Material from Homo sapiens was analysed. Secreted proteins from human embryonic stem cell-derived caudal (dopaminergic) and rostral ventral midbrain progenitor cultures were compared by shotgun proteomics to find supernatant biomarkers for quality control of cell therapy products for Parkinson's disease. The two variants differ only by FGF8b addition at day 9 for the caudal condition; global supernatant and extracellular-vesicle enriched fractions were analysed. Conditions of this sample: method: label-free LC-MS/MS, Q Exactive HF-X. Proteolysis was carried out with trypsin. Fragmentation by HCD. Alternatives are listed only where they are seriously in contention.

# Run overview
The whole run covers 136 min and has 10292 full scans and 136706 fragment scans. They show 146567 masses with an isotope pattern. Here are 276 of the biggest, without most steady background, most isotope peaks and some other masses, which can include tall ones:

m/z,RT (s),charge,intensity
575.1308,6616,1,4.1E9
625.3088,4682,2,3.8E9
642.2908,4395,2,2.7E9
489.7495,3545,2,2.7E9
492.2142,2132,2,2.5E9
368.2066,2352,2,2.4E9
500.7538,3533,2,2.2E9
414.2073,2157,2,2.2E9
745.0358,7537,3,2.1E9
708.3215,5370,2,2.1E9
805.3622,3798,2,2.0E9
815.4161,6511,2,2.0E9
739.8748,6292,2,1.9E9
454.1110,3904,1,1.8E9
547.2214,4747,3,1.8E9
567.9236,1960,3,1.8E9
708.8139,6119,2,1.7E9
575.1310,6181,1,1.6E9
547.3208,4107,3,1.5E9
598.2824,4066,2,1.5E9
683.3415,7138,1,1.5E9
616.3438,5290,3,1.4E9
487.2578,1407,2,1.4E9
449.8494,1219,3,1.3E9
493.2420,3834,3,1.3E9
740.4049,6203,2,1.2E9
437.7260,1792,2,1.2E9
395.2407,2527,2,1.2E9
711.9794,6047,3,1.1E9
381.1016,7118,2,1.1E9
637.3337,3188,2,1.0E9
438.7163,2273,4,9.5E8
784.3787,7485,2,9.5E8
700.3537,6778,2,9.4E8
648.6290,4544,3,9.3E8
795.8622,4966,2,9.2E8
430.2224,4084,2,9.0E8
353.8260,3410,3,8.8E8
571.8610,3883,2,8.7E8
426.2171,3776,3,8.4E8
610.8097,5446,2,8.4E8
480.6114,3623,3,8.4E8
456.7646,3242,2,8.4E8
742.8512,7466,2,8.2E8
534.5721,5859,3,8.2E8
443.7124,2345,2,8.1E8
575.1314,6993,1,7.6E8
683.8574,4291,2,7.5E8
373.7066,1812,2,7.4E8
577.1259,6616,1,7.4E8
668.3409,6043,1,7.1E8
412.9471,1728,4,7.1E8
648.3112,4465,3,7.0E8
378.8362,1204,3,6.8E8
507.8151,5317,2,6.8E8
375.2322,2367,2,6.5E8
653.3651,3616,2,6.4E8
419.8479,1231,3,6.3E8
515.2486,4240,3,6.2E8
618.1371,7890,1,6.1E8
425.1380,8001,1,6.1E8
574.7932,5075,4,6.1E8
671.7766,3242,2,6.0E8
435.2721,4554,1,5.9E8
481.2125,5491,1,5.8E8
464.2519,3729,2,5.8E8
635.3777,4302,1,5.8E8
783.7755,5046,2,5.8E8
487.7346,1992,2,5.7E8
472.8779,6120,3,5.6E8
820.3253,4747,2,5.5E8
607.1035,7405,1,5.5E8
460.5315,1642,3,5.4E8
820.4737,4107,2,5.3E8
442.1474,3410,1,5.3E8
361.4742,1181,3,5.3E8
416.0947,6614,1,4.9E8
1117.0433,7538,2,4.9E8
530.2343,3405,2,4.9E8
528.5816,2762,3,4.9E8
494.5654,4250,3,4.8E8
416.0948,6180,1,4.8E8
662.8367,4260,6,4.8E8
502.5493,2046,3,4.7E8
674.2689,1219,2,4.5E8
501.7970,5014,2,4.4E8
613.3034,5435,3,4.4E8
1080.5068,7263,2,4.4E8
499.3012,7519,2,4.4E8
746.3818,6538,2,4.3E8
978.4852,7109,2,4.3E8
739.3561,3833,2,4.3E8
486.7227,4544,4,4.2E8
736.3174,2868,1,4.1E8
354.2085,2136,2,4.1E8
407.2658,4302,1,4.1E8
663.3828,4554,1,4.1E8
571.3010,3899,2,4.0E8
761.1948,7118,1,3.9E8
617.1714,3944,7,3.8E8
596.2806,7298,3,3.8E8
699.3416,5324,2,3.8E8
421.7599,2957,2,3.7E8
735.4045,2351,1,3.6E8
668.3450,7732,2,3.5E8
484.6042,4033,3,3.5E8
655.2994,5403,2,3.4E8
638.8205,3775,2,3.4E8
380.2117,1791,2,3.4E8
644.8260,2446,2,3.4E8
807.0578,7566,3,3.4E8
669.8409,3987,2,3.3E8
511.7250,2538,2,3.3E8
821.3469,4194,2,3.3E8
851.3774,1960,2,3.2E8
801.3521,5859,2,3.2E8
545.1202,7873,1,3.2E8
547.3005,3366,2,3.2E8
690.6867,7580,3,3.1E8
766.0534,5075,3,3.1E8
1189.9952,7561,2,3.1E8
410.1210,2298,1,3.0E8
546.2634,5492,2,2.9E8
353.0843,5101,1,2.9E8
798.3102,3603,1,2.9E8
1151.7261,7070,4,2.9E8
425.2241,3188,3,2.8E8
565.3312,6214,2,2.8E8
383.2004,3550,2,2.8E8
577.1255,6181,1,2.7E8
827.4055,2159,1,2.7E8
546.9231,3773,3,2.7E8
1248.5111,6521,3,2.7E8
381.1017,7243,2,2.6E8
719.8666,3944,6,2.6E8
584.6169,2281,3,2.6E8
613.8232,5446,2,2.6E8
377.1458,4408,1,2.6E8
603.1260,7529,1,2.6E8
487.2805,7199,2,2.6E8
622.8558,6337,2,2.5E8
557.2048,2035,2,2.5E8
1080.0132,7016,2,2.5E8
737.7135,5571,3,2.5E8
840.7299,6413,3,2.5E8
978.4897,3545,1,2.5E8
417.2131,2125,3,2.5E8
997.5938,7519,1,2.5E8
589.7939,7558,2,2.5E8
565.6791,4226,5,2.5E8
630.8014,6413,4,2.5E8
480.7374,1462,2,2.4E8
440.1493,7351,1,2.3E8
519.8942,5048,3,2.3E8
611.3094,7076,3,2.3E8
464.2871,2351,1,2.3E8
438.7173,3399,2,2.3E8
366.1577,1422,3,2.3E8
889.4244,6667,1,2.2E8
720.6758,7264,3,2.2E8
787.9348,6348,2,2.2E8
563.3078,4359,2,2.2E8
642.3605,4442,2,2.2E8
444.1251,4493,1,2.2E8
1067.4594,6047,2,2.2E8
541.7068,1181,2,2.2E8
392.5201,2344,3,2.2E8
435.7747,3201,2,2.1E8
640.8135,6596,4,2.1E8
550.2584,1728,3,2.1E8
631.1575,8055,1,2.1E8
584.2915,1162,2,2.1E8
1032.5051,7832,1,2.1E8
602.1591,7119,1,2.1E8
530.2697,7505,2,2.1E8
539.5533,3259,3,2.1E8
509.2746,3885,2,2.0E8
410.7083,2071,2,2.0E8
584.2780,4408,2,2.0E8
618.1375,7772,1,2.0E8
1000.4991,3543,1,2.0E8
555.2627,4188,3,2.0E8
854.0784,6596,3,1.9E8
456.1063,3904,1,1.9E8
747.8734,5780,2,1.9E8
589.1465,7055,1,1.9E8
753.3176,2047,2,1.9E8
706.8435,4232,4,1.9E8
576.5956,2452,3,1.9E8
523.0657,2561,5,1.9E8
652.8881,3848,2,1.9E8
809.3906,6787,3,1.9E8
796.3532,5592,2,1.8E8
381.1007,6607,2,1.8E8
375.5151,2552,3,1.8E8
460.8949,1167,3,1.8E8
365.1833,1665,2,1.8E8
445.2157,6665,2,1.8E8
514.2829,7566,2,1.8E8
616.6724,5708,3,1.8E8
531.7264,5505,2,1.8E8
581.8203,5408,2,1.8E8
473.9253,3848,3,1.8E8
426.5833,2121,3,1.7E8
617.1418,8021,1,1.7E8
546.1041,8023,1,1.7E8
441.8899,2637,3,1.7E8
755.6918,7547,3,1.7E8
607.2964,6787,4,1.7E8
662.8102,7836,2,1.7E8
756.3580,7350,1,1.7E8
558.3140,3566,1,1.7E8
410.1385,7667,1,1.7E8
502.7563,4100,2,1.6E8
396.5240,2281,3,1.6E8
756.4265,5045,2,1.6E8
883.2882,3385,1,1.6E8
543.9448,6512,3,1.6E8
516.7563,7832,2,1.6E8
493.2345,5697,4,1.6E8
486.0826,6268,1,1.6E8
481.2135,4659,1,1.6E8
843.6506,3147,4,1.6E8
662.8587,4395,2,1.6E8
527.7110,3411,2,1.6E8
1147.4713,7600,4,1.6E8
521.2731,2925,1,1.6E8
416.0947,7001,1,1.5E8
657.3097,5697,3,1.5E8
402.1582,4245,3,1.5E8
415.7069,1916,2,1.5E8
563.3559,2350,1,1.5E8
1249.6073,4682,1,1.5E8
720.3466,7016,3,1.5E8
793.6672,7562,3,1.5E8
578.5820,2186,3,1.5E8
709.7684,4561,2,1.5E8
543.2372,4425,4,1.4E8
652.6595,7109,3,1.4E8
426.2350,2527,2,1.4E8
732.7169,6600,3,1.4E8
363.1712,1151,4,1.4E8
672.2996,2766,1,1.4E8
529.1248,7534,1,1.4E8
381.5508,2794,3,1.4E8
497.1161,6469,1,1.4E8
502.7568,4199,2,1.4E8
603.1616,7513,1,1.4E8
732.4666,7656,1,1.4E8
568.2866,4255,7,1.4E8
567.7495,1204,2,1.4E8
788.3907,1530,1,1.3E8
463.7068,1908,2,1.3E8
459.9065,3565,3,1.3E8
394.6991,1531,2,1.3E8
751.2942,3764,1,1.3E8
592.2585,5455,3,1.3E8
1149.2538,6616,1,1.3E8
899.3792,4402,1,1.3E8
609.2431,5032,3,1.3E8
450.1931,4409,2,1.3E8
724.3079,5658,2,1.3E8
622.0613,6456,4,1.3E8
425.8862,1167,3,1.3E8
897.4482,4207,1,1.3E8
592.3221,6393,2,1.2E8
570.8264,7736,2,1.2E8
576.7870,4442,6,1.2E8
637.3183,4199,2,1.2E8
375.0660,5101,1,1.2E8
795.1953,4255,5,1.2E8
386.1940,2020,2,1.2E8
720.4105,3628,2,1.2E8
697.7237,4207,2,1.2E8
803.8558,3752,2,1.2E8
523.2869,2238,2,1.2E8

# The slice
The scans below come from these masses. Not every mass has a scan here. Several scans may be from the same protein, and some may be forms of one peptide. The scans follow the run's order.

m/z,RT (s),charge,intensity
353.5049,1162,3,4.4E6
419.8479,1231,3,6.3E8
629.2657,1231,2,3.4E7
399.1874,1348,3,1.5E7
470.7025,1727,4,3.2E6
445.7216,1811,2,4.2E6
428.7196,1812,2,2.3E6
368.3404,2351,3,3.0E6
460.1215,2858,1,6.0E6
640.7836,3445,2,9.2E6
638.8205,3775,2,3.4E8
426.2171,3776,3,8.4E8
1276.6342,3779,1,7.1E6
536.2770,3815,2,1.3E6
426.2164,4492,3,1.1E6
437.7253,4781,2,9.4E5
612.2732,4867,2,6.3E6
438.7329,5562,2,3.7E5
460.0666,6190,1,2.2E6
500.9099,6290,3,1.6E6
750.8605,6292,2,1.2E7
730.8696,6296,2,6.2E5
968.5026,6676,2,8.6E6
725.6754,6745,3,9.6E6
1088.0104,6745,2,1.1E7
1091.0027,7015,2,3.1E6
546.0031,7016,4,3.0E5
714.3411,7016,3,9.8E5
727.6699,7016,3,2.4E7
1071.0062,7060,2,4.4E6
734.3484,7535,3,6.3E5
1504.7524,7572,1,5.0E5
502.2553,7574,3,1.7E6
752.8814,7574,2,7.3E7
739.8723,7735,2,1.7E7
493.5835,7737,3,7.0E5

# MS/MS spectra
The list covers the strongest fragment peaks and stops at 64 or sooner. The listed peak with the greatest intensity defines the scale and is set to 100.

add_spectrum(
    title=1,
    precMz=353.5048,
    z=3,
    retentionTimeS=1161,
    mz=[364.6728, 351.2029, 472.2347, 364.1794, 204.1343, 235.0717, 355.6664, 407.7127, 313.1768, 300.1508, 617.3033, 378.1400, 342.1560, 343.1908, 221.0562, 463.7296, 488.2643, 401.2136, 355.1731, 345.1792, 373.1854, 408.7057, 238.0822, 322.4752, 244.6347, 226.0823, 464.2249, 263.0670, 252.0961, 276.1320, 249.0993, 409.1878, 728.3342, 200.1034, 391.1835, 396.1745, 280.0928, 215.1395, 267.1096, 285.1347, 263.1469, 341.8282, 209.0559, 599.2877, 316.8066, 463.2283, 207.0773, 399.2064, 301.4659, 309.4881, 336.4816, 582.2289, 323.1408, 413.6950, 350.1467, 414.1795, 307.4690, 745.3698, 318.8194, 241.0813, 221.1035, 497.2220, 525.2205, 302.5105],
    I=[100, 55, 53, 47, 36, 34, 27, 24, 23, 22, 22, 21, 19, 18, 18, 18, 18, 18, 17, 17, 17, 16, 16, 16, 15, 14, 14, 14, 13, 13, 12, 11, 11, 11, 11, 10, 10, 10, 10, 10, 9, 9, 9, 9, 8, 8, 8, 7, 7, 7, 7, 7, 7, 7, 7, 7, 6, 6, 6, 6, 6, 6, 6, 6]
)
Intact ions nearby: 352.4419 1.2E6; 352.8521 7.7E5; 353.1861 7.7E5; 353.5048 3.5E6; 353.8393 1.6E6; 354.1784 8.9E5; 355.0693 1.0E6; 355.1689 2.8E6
Peptide: NQAQEHFGK - 0.99
Source protein: Serotransferrin (TF, P02787)
Fragment assignments:
200.1034  int(QA)
204.1343  y2
226.0823  b2-NH3
244.6347  y4 2+
249.0993  int(EH-H2O)
267.1096  int(EH)
285.1347  int(HF)
300.1508  y5-H2O 2+
342.1560  int(HFG)
351.2029  y3
364.1794  y6-H2O 2+
364.6728  y6-NH3 2+
373.1854  y6 2+
408.7057  y7 2+
414.1795  int(EHF)
463.7296  y8-H2O 2+
464.2249  y8-NH3 2+
488.2643  y4
599.2877  y5-H2O
617.3033  y5
728.3342  y6-NH3
745.3698  y6

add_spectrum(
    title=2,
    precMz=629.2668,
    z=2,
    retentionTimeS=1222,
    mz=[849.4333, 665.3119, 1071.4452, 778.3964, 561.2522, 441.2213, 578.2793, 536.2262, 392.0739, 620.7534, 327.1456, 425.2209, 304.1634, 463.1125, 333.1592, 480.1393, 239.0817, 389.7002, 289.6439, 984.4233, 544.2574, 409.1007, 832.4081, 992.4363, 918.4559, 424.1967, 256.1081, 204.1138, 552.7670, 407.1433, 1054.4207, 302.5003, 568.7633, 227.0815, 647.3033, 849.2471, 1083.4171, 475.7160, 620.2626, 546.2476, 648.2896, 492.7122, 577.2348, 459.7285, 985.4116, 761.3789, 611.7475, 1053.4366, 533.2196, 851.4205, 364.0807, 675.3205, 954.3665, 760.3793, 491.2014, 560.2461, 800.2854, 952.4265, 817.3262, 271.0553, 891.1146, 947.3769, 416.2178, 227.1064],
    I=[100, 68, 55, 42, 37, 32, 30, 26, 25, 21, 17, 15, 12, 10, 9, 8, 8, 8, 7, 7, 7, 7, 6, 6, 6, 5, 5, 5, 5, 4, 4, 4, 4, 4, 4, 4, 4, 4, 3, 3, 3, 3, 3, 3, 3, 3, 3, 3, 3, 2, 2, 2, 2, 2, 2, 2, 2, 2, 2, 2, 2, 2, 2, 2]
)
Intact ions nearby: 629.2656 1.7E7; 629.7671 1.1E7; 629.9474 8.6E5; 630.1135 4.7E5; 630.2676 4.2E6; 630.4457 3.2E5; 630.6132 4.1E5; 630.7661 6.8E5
Peptide: WC[Cysteinyl]ALSHHER - 0.90
Source protein: Serotransferrin (TF, P02787)
Fragment assignments:
289.6439  y4 2+
304.1634  y2
333.1592  y5 2+
389.7002  y6 2+
407.1433  int(C[Cysteinyl]AL)
409.1007  b2
416.2178  y7-H2O 2+
424.1967  y3-NH3
425.2209  y7 2+
441.2213  y3
480.1393  b3
491.2014  int(SHHE)
536.2262  y8 2+
561.2522  y4-NH3
578.2793  y4
620.2626  precursor-H2O 2+
620.7534  precursor-NH3 2+
647.3033  y5-H2O
648.2896  y5-NH3
665.3119  y5
760.3793  y6-H2O
778.3964  y6
832.4081  y7-NH3
849.4333  y7
954.3665  b7
1053.4366  y8-H2O
1054.4207  y8-NH3
1071.4452  y8
1083.4171  b8

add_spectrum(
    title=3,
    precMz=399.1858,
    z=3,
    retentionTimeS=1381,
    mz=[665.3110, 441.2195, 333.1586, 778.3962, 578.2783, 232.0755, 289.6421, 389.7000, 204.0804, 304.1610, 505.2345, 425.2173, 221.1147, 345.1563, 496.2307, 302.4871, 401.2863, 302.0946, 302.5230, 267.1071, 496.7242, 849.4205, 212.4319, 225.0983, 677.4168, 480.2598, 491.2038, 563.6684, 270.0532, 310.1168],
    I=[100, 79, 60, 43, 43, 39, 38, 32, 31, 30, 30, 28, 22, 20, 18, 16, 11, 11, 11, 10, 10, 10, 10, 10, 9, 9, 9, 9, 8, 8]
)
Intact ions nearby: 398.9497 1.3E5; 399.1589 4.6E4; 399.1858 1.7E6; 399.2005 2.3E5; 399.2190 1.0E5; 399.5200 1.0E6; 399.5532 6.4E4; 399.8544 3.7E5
Relative to scan 2, this peptide measures about 61.98 Da lighter. Shared peaks include scan 2's y3, y4, y4 2+, y5, y5 2+, y6, y6 2+ and y7 2+. Moved by the same mass, divided by the ion's charge: scan 2's y8 2+ to 505.2345.
Peptide: WC[Carbamidomethyl]ALSHHER - 0.99
Source protein: Serotransferrin (TF, P02787)
Fragment assignments:
204.0804  int(C[Carbamidomethyl]A-CO)
221.1147  y3 2+
225.0983  int(SH)
232.0755  int(C[Carbamidomethyl]A)
267.1071  int(HE)
289.6421  y4 2+
304.1610  y2
333.1586  y5 2+
345.1563  int(C[Carbamidomethyl]AL)
389.7000  y6 2+
425.2173  y7 2+
441.2195  y3
496.2307  y8-H2O 2+
496.7242  y8-NH3 2+
505.2345  y8 2+
578.2783  y4
665.3110  y5
778.3962  y6

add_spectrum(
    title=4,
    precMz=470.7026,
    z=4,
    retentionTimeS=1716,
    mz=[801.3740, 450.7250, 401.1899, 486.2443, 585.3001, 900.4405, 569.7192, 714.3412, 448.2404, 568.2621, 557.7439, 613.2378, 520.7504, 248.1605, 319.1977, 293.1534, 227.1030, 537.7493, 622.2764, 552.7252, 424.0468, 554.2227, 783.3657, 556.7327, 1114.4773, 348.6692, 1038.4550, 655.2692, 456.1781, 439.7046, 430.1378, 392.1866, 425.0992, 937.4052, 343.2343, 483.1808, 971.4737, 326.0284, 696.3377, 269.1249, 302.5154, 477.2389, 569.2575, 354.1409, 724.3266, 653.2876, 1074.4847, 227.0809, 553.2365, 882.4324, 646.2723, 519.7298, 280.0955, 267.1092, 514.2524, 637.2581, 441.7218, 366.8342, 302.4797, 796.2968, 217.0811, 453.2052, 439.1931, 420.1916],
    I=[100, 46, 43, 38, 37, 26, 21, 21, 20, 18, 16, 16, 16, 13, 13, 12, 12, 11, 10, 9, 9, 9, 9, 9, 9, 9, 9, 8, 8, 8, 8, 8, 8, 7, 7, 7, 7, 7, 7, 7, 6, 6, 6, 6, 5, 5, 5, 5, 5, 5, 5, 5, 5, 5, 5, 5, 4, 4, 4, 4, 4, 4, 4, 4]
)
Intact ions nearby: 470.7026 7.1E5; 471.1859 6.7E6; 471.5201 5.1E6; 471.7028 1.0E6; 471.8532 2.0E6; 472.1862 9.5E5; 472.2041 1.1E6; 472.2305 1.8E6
Peptide: EGTC[Carbamidomethyl]PEAPTDEC[Cysteinyl]KPVK - 0.35; alternatively another sequence or form - 0.65
Source protein: Serotransferrin (TF, P02787), if the peptide is right
Fragment assignments:
343.2343  y3
430.1378  b4-H2O
519.7298  y8 2+
568.2621  y9 2+
937.4052  y7
1038.4550  y8

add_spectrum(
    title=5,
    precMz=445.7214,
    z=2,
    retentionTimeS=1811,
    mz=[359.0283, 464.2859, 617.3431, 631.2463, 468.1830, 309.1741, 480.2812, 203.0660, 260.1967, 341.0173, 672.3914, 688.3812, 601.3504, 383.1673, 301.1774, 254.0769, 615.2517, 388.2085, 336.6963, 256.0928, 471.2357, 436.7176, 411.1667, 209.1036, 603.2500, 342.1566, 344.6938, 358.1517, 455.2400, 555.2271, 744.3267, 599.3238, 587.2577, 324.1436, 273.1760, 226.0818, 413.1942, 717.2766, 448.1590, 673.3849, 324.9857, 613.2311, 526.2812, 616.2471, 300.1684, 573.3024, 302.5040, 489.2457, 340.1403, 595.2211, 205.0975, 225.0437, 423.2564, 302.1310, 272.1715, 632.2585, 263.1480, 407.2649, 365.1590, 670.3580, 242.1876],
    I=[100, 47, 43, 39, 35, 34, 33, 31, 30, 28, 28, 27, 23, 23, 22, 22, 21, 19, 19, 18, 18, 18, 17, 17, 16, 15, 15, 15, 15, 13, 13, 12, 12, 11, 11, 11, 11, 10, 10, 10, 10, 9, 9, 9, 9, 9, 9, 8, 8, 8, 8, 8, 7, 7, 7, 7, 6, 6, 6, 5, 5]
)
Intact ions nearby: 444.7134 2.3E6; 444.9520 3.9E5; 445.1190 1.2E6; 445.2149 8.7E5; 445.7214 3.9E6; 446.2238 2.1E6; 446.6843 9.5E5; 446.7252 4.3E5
Peptide: none found

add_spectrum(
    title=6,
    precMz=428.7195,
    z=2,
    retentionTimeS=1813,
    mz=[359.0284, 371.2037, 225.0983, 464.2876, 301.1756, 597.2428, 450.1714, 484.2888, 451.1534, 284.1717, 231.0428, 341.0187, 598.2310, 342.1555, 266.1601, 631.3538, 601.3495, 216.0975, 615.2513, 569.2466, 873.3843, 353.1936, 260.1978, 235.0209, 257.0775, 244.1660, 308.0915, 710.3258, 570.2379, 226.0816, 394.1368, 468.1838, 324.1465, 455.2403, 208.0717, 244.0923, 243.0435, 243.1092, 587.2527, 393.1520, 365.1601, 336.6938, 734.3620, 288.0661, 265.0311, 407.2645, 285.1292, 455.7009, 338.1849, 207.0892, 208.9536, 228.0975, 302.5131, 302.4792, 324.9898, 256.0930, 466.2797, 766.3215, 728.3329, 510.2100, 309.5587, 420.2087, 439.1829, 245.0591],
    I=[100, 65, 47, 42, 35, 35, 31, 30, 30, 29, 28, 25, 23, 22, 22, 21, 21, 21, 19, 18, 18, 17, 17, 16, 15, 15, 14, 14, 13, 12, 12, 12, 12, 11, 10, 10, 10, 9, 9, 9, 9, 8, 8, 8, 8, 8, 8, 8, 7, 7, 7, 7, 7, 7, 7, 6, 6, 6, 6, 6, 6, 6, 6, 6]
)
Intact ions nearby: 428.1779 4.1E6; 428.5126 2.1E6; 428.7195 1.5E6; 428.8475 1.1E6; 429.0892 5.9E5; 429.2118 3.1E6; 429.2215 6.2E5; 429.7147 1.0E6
Peptide: DS[Dehydrated]AHGFLK - 0.80; alternatively D[Dehydrated]SAHGFLK - 0.10
The fragments leave the site open.
Source protein: Serotransferrin (TF, P02787)
Fragment assignments for the leading candidate:
228.0975  a3
256.0930  b3
260.1978  y2
301.1756  y5 2+
336.6938  y6 2+
342.1555  int(HGF)
365.1601  a4
371.2037  y7 2+
393.1520  b4
407.2645  y3
420.2087  precursor-NH3 2+
450.1714  b5
455.2403  int(HGFL)
464.2876  y4
569.2466  a6
597.2428  b6
601.3495  y5
710.3258  b7

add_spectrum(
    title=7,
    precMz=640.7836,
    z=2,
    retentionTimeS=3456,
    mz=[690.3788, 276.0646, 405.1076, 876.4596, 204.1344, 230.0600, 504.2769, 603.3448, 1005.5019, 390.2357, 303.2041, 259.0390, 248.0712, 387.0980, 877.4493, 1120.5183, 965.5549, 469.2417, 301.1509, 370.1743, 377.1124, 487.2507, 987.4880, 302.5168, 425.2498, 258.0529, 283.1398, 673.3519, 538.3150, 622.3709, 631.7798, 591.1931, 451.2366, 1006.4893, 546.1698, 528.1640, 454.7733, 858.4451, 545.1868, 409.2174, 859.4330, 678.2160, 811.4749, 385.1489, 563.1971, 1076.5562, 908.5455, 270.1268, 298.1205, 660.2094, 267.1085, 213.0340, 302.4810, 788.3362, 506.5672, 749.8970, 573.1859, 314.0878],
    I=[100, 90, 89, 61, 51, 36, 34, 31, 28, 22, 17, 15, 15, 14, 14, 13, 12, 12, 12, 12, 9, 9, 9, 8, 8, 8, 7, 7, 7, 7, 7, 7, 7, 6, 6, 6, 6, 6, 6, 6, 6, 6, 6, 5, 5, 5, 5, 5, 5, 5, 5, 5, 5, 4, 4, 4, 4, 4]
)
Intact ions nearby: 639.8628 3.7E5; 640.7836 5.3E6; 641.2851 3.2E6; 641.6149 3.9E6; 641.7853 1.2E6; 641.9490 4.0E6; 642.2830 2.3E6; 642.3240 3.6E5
Peptide: C[Carbamidomethyl]DEWSVNSVGK - 0.99
Source protein: Serotransferrin (TF, P02787)
Fragment assignments:
204.1344  y2
248.0712  a2
258.0529  b2-H2O
276.0646  b2
283.1398  int(SVN-H2O)
301.1509  int(SVN)
303.2041  y3
377.1124  a3
387.0980  b3-H2O
390.2357  y4
405.1076  b3
487.2507  y5-NH3
504.2769  y5
591.1931  b4
603.3448  y6
631.7798  precursor-H2O 2+
660.2094  b5-H2O
673.3519  y7-NH3
678.2160  b5
690.3788  y7
858.4451  y8-H2O
859.4330  y8-NH3
876.4596  y8
987.4880  y9-H2O
1005.5019  y9
1120.5183  y10

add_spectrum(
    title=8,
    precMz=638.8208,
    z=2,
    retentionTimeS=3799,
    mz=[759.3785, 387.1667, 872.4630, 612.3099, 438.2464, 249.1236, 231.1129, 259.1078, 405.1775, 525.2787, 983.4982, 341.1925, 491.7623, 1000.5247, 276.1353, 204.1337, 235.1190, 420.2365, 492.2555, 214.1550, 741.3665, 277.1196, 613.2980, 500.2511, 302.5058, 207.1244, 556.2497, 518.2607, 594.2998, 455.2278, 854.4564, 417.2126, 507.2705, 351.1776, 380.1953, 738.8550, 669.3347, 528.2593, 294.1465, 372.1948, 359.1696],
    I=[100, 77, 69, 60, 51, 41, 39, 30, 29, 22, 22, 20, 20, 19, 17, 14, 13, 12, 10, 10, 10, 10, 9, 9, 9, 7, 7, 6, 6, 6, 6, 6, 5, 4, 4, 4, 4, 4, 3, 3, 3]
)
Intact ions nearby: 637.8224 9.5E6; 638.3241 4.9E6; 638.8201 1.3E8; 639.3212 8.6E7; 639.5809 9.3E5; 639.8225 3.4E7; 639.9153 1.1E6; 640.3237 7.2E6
Peptide: EFQLFSSPHGK - 0.99
Source protein: Serotransferrin (TF, P02787)
Fragment assignments:
204.1337  y2
207.1244  int(PH-CO)
235.1190  int(PH)
249.1236  a2
259.1078  b2-H2O
276.1353  int(FQ)
277.1196  b2
341.1925  y3
380.1953  y7 2+
387.1667  b3-H2O
405.1775  b3
420.2365  y4-H2O
438.2464  y4
491.7623  y9-H2O 2+
492.2555  y9-NH3 2+
500.2511  b4-H2O
507.2705  y5-H2O
518.2607  b4
525.2787  y5
594.2998  y6-H2O
612.3099  y6
741.3665  y7-H2O
759.3785  y7
854.4564  y8-H2O
872.4630  y8
983.4982  y9-NH3
1000.5247  y9

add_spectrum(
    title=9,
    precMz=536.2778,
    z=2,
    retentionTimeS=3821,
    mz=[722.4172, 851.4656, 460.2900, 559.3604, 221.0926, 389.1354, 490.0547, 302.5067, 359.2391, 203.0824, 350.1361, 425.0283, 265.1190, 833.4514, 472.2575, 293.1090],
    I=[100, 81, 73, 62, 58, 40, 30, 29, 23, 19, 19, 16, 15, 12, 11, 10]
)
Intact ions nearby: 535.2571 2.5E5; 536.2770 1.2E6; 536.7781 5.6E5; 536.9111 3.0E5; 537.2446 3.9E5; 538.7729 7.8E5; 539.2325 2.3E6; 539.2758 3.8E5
Peptide: GYEYVTAIR - 0.99
Source protein: Serotransferrin (TF, P02787)
Fragment assignments:
203.0824  b2-H2O
221.0926  b2
350.1361  b3
359.2391  y3
460.2900  y4
559.3604  y5
722.4172  y6
833.4514  y7-H2O
851.4656  y7

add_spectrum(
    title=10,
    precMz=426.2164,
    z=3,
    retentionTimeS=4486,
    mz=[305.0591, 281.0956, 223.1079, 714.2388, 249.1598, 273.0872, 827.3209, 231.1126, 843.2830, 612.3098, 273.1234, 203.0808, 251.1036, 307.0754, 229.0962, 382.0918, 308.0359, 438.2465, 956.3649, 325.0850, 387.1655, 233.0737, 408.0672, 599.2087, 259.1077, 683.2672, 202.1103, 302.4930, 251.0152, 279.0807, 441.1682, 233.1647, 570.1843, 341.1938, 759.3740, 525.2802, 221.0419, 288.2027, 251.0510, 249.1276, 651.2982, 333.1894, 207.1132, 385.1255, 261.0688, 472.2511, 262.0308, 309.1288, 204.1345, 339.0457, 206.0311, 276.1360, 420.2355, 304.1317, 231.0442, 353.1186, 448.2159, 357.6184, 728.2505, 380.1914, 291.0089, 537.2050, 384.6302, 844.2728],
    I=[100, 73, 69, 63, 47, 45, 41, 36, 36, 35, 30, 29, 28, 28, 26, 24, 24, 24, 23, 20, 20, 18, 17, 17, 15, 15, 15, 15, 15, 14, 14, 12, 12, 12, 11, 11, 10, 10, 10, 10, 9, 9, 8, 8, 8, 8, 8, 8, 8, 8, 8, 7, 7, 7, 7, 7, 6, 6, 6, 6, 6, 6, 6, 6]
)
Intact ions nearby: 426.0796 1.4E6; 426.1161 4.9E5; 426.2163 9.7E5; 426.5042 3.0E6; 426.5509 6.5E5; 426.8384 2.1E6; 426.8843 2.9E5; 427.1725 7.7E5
Same neutral mass as scan 8, at another charge, but 11 min later. Recurring here: that scan's y2, y3, y4, y5, y6, y7 and y7 2+.
Peptide: EFQLFSSPHGK - 0.90
Source protein: Serotransferrin (TF, P02787)
Fragment assignments:
204.1345  y2
259.1077  b2-H2O
341.1938  y3
380.1914  y7 2+
387.1655  b3-H2O
420.2355  y4-H2O
438.2465  y4
525.2802  y5
612.3098  y6
759.3740  y7

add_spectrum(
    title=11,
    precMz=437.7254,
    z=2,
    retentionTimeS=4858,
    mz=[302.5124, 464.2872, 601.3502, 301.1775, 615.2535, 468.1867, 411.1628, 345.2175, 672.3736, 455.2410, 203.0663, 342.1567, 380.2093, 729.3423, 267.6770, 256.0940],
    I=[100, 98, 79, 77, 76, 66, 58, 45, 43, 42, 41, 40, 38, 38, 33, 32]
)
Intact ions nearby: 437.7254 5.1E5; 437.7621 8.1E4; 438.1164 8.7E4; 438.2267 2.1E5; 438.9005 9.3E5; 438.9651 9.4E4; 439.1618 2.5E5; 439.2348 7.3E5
Peptide: DSAHGFLK - 0.99
Source protein: Serotransferrin (TF, P02787)
Fragment assignments:
203.0663  b2
256.0940  b3-H2O
301.1775  y5 2+
342.1567  int(HGF)
380.2093  y7 2+
411.1628  b4
455.2410  int(HGFL)
464.2872  y4
468.1867  b5
601.3502  y5
615.2535  b6
672.3736  y6

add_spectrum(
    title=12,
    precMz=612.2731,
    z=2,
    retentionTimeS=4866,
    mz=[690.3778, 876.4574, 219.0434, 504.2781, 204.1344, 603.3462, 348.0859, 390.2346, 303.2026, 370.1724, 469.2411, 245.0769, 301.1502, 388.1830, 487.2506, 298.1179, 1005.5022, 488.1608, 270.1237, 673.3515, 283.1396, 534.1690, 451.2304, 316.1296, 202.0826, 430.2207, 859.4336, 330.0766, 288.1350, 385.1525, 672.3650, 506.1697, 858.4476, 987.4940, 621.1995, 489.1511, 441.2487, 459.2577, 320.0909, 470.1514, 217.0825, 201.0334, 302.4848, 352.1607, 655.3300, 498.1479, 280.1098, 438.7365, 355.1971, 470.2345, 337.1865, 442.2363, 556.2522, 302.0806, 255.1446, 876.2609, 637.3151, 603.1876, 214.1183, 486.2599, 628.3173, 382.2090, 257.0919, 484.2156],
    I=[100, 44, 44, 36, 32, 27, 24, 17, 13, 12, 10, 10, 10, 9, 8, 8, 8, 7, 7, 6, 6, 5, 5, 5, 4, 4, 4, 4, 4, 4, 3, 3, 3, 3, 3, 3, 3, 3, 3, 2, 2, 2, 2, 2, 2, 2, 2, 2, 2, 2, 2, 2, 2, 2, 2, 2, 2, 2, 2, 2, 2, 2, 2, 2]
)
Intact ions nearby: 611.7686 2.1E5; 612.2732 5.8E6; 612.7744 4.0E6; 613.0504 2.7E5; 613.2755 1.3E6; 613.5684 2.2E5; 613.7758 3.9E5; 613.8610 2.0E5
Against scan 7, this peptide measures about 57.02 Da lighter. Shared peaks include scan 7's y2, y3, y4, y5, y6, y7, y8 and y9. Moved by the same mass: scan 7's b2 to 219.0434, b3 to 348.0859, b4 to 534.1690, b5 to 621.1995.
Peptide: CDEWSVNSVGK - 0.99
Source protein: Serotransferrin (TF, P02787)
Fragment assignments:
201.0334  b2-H2O
202.0826  int(NS)
204.1344  y2
214.1183  int(VN)
217.0825  int(DE-CO)
219.0434  b2
245.0769  int(DE)
283.1396  int(SVN-H2O)
288.1350  int(EW-CO)
298.1179  int(EW-H2O)
301.1502  int(SVN)
303.2026  y3
316.1296  int(EW)
320.0909  a3
330.0766  b3-H2O
348.0859  b3
388.1830  int(SVNS)
390.2346  y4
430.2207  y8-NH3 2+
438.7365  y8 2+
487.2506  y5-NH3
504.2781  y5
506.1697  a4
534.1690  b4
603.1876  b5-H2O
603.3462  y6
621.1995  b5
672.3650  y7-H2O
673.3515  y7-NH3
690.3778  y7
858.4476  y8-H2O
859.4336  y8-NH3
876.4574  y8
987.4940  y9-H2O
1005.5022  y9

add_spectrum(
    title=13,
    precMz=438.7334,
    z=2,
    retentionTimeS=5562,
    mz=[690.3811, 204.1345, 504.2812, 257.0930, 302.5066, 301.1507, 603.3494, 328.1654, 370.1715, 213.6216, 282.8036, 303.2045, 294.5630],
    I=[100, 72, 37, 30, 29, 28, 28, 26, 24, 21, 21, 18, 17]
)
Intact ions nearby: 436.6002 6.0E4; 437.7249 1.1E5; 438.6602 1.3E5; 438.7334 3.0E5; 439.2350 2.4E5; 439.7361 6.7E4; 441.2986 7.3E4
Against scan 12, the neutral mass is about 347.08 Da lighter. Recurring here: that scan's y2, y3, y5, y6 and y7.
Peptide: WSVNSVGK - 0.99
Source protein: Serotransferrin (TF, P02787)
Fragment assignments:
204.1345  y2
301.1507  int(SVN)
303.2045  y3
504.2812  y5
603.3494  y6
690.3811  y7

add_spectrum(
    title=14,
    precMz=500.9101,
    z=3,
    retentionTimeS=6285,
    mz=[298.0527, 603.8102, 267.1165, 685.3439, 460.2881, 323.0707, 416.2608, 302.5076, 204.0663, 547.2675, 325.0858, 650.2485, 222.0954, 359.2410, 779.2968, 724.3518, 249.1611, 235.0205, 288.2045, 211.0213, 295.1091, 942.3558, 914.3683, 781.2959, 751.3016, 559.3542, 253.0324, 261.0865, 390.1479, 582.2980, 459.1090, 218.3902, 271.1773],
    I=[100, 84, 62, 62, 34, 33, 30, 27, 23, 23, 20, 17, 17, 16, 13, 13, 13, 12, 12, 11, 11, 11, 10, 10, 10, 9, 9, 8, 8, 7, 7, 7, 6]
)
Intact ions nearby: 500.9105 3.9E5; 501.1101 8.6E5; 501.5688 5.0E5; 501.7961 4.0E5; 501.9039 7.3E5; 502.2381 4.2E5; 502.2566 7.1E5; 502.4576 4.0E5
Against scan 9, this peptide measures about 429.17 Da heavier. The peaks in common include scan 9's y3, y4 and y5. Moved by the same mass: scan 9's b3 to 779.2968 (b6 here).
Peptide: MYLGYEYVTAIR with a sodium ion in place of a proton (+21.982 Da) (unlocalised) - 0.90
Source protein: Serotransferrin (TF, P02787)
Fragment assignments:
267.1165  a2
271.1773  y2-NH3
288.2045  y2
295.1091  b2
359.2410  y3
460.2881  y4
547.2675  y9 2+
559.3542  y5
603.8102  y10 2+
685.3439  y11 2+
779.2968  b6
914.3683  a7
942.3558  b7

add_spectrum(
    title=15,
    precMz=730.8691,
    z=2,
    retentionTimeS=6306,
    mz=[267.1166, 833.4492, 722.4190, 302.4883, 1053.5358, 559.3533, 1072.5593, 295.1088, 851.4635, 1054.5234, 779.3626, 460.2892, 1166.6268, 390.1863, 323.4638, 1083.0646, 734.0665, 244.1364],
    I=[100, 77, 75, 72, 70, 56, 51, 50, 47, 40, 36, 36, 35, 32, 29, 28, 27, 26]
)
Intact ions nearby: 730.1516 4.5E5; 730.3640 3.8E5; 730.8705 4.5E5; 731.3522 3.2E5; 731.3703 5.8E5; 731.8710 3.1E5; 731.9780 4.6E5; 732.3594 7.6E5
Against scan 14, this peptide measures about 39.98 Da lighter. The peaks in common include scan 14's b2, y4 and y5.
Peptide: MYLGYE[Dehydrated]YVTAIR - 0.80; alternatively another sequence or form - 0.20
Source protein: Serotransferrin (TF, P02787), if the peptide is right
Fragment assignments:
267.1166  a2
295.1088  b2
390.1863  b3-H2O
460.2892  y4
559.3533  y5
722.4190  y6
833.4492  y7
1053.5358  y9
1166.6268  y10

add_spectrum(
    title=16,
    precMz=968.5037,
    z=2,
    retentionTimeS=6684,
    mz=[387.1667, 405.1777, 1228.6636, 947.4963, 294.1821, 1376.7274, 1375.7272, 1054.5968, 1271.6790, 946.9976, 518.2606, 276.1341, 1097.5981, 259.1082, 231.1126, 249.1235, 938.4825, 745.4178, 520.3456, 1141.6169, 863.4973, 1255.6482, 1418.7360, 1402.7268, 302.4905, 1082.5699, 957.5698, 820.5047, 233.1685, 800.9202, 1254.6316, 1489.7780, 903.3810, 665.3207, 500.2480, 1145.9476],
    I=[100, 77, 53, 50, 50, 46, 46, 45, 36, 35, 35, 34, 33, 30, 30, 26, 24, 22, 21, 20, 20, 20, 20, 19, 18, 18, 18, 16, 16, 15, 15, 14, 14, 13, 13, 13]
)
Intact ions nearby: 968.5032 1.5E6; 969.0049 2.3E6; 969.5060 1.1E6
Peptide: no reliable match

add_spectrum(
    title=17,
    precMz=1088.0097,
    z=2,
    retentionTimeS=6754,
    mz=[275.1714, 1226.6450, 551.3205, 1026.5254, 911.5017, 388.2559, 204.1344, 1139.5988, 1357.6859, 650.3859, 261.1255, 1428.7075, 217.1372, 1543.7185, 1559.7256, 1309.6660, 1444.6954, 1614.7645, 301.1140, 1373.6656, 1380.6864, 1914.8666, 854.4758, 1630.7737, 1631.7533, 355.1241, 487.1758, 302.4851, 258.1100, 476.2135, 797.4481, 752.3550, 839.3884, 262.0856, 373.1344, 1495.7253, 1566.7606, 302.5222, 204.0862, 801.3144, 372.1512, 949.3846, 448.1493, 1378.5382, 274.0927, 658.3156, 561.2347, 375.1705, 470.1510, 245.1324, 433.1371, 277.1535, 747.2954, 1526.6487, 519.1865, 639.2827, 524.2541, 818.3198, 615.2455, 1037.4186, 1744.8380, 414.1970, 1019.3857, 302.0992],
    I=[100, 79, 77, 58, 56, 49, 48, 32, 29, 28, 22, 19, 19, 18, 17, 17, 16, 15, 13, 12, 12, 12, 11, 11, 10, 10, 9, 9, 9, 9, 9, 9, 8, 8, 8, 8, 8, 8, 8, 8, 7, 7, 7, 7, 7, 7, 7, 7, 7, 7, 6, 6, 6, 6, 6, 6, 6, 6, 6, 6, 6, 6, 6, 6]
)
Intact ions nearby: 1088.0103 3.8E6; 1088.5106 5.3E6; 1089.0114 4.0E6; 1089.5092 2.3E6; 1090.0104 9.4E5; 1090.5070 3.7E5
Peptide: IM[Oxidation]NGEADAMSLDGGFVYIAGK - 0.99
Source protein: Serotransferrin (TF, P02787)
Fragment assignments:
204.1344  y2
258.1100  int(GEA)
261.1255  b2
262.0856  int(M[Oxidation]N)
275.1714  y3
277.1535  int(YI)
301.1140  int(NGE)
372.1512  int(NGEA)
373.1344  int(GEAD)
375.1705  b3
388.2559  y4
448.1493  int(M[Oxidation]NGE)
551.3205  y5
561.2347  b5
615.2455  b6-NH3
650.3859  y6
747.2954  b7
797.4481  y7
801.3144  b8-NH3
818.3198  b8
854.4758  y8
911.5017  y9
949.3846  b9
1019.3857  b10-NH3
1026.5254  y10
1139.5988  y11
1226.6450  y12
1357.6859  y13
1378.5382  b14
1428.7075  y14
1543.7185  y15
1614.7645  y16
1914.8666  y19

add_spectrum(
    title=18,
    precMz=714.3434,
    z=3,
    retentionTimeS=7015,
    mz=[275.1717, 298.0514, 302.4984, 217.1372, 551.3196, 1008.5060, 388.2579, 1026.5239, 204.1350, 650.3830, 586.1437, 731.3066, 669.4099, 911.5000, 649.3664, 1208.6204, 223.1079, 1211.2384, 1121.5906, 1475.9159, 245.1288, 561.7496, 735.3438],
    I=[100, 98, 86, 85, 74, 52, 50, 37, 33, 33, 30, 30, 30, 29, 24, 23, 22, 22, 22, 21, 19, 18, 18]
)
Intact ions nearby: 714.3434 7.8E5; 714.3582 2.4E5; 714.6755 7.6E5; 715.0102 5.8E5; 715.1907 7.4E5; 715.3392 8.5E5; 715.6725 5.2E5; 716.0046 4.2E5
Against scan 17, this peptide measures about 34.00 Da lighter. Recurring here: that scan's y2, y3, y4, y5, y6 and y9.
Peptide: IMNGEADAMSLD[Dehydrated]GGFVYIAGK - 0.60; alternatively IMNGEADAMS[Dehydrated]LDGGFVYIAGK - 0.20; alternatively another sequence or form - 0.20
The fragments leave the site open.
Source protein: Serotransferrin (TF, P02787), if the peptide is right
Fragment assignments for the leading candidate:
204.1350  y2
217.1372  a2
245.1288  b2
275.1717  y3
388.2579  y4
551.3196  y5
650.3830  y6
731.3066  b7
911.5000  y9
1008.5060  y10
1121.5906  y11
1208.6204  y12

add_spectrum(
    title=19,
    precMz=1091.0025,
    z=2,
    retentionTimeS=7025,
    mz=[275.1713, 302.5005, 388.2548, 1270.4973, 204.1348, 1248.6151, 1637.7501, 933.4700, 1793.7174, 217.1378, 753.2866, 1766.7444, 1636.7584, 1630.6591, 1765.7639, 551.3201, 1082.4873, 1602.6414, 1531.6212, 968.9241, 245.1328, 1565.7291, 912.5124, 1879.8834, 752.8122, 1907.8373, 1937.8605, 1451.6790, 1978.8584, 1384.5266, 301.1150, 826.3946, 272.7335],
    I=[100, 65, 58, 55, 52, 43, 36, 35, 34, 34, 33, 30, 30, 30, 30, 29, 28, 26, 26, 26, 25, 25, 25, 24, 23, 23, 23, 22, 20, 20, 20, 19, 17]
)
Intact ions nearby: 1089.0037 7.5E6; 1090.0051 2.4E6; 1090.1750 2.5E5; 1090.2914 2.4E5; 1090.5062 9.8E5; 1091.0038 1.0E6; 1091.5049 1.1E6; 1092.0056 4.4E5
Compared with scan 17, this peptide measures about 5.99 Da heavier. The peaks in common include that scan's y2, y3, y4 and y5. Shifted by that mass: scan 17's b7 to 753.2866, b14 to 1384.5266.
Peptide: IMNGEADAMSLDGGFVYIAGK, carrying a sodium ion in place of a proton (+21.982 Da) at an undetermined site - 0.90
Source protein: Serotransferrin (TF, P02787)
Fragment assignments:
204.1348  y2
217.1378  a2
245.1328  b2
275.1713  y3
301.1150  int(NGE)
388.2548  y4
551.3201  y5
753.2866  b7
968.9241  y19 2+
1082.4873  precursor-NH3 2+
1270.4973  b12
1384.5266  b14
1531.6212  b15
1565.7291  y15
1630.6591  b16
1636.7584  y16
1637.7501  y16 13C
1793.7174  b17

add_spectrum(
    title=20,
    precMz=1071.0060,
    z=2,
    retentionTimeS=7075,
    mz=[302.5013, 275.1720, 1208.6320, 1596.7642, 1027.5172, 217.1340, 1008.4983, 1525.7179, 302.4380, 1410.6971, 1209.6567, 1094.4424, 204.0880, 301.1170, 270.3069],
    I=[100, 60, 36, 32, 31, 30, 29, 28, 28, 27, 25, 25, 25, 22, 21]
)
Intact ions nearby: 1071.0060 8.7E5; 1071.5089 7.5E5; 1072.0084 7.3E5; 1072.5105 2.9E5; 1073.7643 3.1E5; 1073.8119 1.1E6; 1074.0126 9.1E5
Peptide: IMNGEADAMSLD[Dehydrated]GGFVYIAGK - 0.35; alternatively another sequence or form - 0.65
Source protein: Serotransferrin (TF, P02787), if the peptide is right
Fragment assignments:
217.1340  a2
275.1720  y3
1008.4983  y10
1208.6320  y12
1410.6971  y14
1525.7179  y15
1596.7642  y16

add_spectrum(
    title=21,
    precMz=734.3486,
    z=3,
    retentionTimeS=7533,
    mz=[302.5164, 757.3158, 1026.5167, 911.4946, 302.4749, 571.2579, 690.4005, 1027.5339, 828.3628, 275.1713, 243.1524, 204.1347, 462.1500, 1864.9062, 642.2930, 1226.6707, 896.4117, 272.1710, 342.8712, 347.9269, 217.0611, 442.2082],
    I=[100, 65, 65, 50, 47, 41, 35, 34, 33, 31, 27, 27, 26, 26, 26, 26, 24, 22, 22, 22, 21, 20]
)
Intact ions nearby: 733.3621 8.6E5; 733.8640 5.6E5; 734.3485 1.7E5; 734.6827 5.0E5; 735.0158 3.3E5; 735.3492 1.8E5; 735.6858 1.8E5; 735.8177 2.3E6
Peptide: [Delta:H(2)C(2)]-IMNGEADAM[Oxidation]SLDGGFVYIAGK - 0.40; alternatively another sequence or form - 0.60
Source protein: Serotransferrin (TF, P02787), if the peptide is right
Fragment assignments:
204.1347  y2
243.1524  a2
275.1713  y3
442.2082  b4
571.2579  b5
642.2930  b6
757.3158  b7
828.3628  b8
911.4946  y9
1026.5167  y10

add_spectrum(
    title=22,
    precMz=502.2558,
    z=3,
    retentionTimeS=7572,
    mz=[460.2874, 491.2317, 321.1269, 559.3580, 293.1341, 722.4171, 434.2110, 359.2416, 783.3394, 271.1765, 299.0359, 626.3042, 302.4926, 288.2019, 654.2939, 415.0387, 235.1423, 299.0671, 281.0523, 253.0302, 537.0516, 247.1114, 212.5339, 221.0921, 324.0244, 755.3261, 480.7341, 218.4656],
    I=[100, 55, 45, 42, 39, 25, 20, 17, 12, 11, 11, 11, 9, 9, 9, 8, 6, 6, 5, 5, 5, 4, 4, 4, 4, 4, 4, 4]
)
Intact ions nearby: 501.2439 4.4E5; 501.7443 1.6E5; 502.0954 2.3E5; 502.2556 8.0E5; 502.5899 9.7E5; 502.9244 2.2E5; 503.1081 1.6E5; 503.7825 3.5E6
Compared with scan 14, the neutral mass is about 4.04 Da heavier. Shared peaks include scan 14's y2, y3, y4 and y5. Shifted by that mass: scan 14's b6 to 783.3394.
Peptide: [Delta:H(2)C(2)]-MYLGYEYVTAIR - 0.90
Source protein: Serotransferrin (TF, P02787)
Fragment assignments:
221.0921  int(GY)
271.1765  y2-NH3
288.2019  y2
293.1341  a2
321.1269  b2
359.2416  y3
434.2110  b3
460.2874  y4
491.2317  b4
559.3580  y5
626.3042  a5
654.2939  b5
722.4171  y6
783.3394  b6

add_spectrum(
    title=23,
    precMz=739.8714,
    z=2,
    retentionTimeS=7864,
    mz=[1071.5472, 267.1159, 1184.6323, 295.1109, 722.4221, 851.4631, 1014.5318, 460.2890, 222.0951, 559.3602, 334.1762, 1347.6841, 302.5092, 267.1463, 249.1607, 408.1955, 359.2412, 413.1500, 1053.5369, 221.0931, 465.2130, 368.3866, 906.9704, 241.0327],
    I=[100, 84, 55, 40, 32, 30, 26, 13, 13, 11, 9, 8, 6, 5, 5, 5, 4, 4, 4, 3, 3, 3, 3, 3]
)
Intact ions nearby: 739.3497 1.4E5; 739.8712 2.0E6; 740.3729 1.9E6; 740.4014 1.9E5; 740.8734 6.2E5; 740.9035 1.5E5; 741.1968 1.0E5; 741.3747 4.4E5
Against scan 14, the neutral mass is about 21.98 Da lighter. Shared peaks include scan 14's b2, y3, y4 and y5.
Peptide: MYLGYEYVTAIR - 0.99
Source protein: Serotransferrin (TF, P02787)
Fragment assignments:
221.0931  int(GY)
267.1159  a2
295.1109  b2
334.1762  int(YLG)
359.2412  y3
408.1955  b3
460.2890  y4
465.2130  b4
559.3602  y5
722.4221  y6
851.4631  y7
1014.5318  y8
1053.5369  y9-H2O
1071.5472  y9
1184.6323  y10
1347.6841  y11

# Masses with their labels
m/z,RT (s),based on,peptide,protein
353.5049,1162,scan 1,NQAQEHFGK,TF
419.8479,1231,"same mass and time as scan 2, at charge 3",WC[Cysteinyl]ALSHHER,TF
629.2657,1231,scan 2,WC[Cysteinyl]ALSHHER,TF
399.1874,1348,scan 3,WC[Carbamidomethyl]ALSHHER,TF
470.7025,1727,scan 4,EGTC[Carbamidomethyl]PEAPTDEC[Cysteinyl]KPVK (only a guess),"TF, if the peptide is right"
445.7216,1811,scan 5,unassigned,-
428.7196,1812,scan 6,DS[Dehydrated]AHGFLK (site uncertain),TF
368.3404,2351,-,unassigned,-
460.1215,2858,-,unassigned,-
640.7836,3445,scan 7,C[Carbamidomethyl]DEWSVNSVGK,TF
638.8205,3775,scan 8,EFQLFSSPHGK,TF
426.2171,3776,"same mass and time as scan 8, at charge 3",EFQLFSSPHGK,TF
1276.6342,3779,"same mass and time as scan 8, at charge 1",EFQLFSSPHGK,TF
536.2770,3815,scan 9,GYEYVTAIR,TF
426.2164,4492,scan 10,EFQLFSSPHGK,TF
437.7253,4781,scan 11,DSAHGFLK,TF
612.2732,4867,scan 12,CDEWSVNSVGK,TF
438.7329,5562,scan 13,WSVNSVGK,TF
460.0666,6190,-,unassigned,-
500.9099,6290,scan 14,"MYLGYEYVTAIR and a sodium ion in place of a proton (+21.982 Da), position not fixed by the fragments",TF
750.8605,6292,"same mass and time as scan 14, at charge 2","MYLGYEYVTAIR, carrying a sodium ion in place of a proton (+21.982 Da) at an undetermined site",TF
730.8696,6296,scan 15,MYLGYE[Dehydrated]YVTAIR (uncertain),"TF, if the peptide is right"
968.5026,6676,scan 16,unassigned,-
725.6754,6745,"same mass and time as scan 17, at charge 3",IM[Oxidation]NGEADAMSLDGGFVYIAGK,TF
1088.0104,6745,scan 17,IM[Oxidation]NGEADAMSLDGGFVYIAGK,TF
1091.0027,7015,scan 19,"IMNGEADAMSLDGGFVYIAGK and a sodium ion in place of a proton (+21.982 Da), position not fixed by the fragments",TF
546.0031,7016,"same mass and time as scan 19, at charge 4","IMNGEADAMSLDGGFVYIAGK plus a sodium ion in place of a proton (+21.982 Da), site not determined",TF
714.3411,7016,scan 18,IMNGEADAMSLD[Dehydrated]GGFVYIAGK (uncertain),"TF, if the peptide is right"
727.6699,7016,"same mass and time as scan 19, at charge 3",IMNGEADAMSLDGGFVYIAGK with a sodium ion in place of a proton (+21.982 Da); the site is not settled,TF
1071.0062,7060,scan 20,IMNGEADAMSLD[Dehydrated]GGFVYIAGK (only a guess),"TF, if the peptide is right"
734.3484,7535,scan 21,[Delta:H(2)C(2)]-IMNGEADAM[Oxidation]SLDGGFVYIAGK (only a guess),"TF, if the peptide is right"
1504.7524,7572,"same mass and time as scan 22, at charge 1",[Delta:H(2)C(2)]-MYLGYEYVTAIR,TF
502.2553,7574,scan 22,[Delta:H(2)C(2)]-MYLGYEYVTAIR,TF
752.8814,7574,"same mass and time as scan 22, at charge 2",[Delta:H(2)C(2)]-MYLGYEYVTAIR,TF
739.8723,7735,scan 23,MYLGYEYVTAIR,TF
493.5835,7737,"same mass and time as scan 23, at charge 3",MYLGYEYVTAIR,TF

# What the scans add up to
- Scans 1, 2, 3, 6, 7, 8, 9, 10, 11, 12, 13, 14, 17, 19, 22 and 23: 9 peptides of Serotransferrin (TF, P02787). These scans cover residues 287-295, 300-310, 316-323, 332-343, 363-371, 374-384 and 400-420 of its 698 residues. Scans 4, 15, 18, 20 and 21 may belong here too.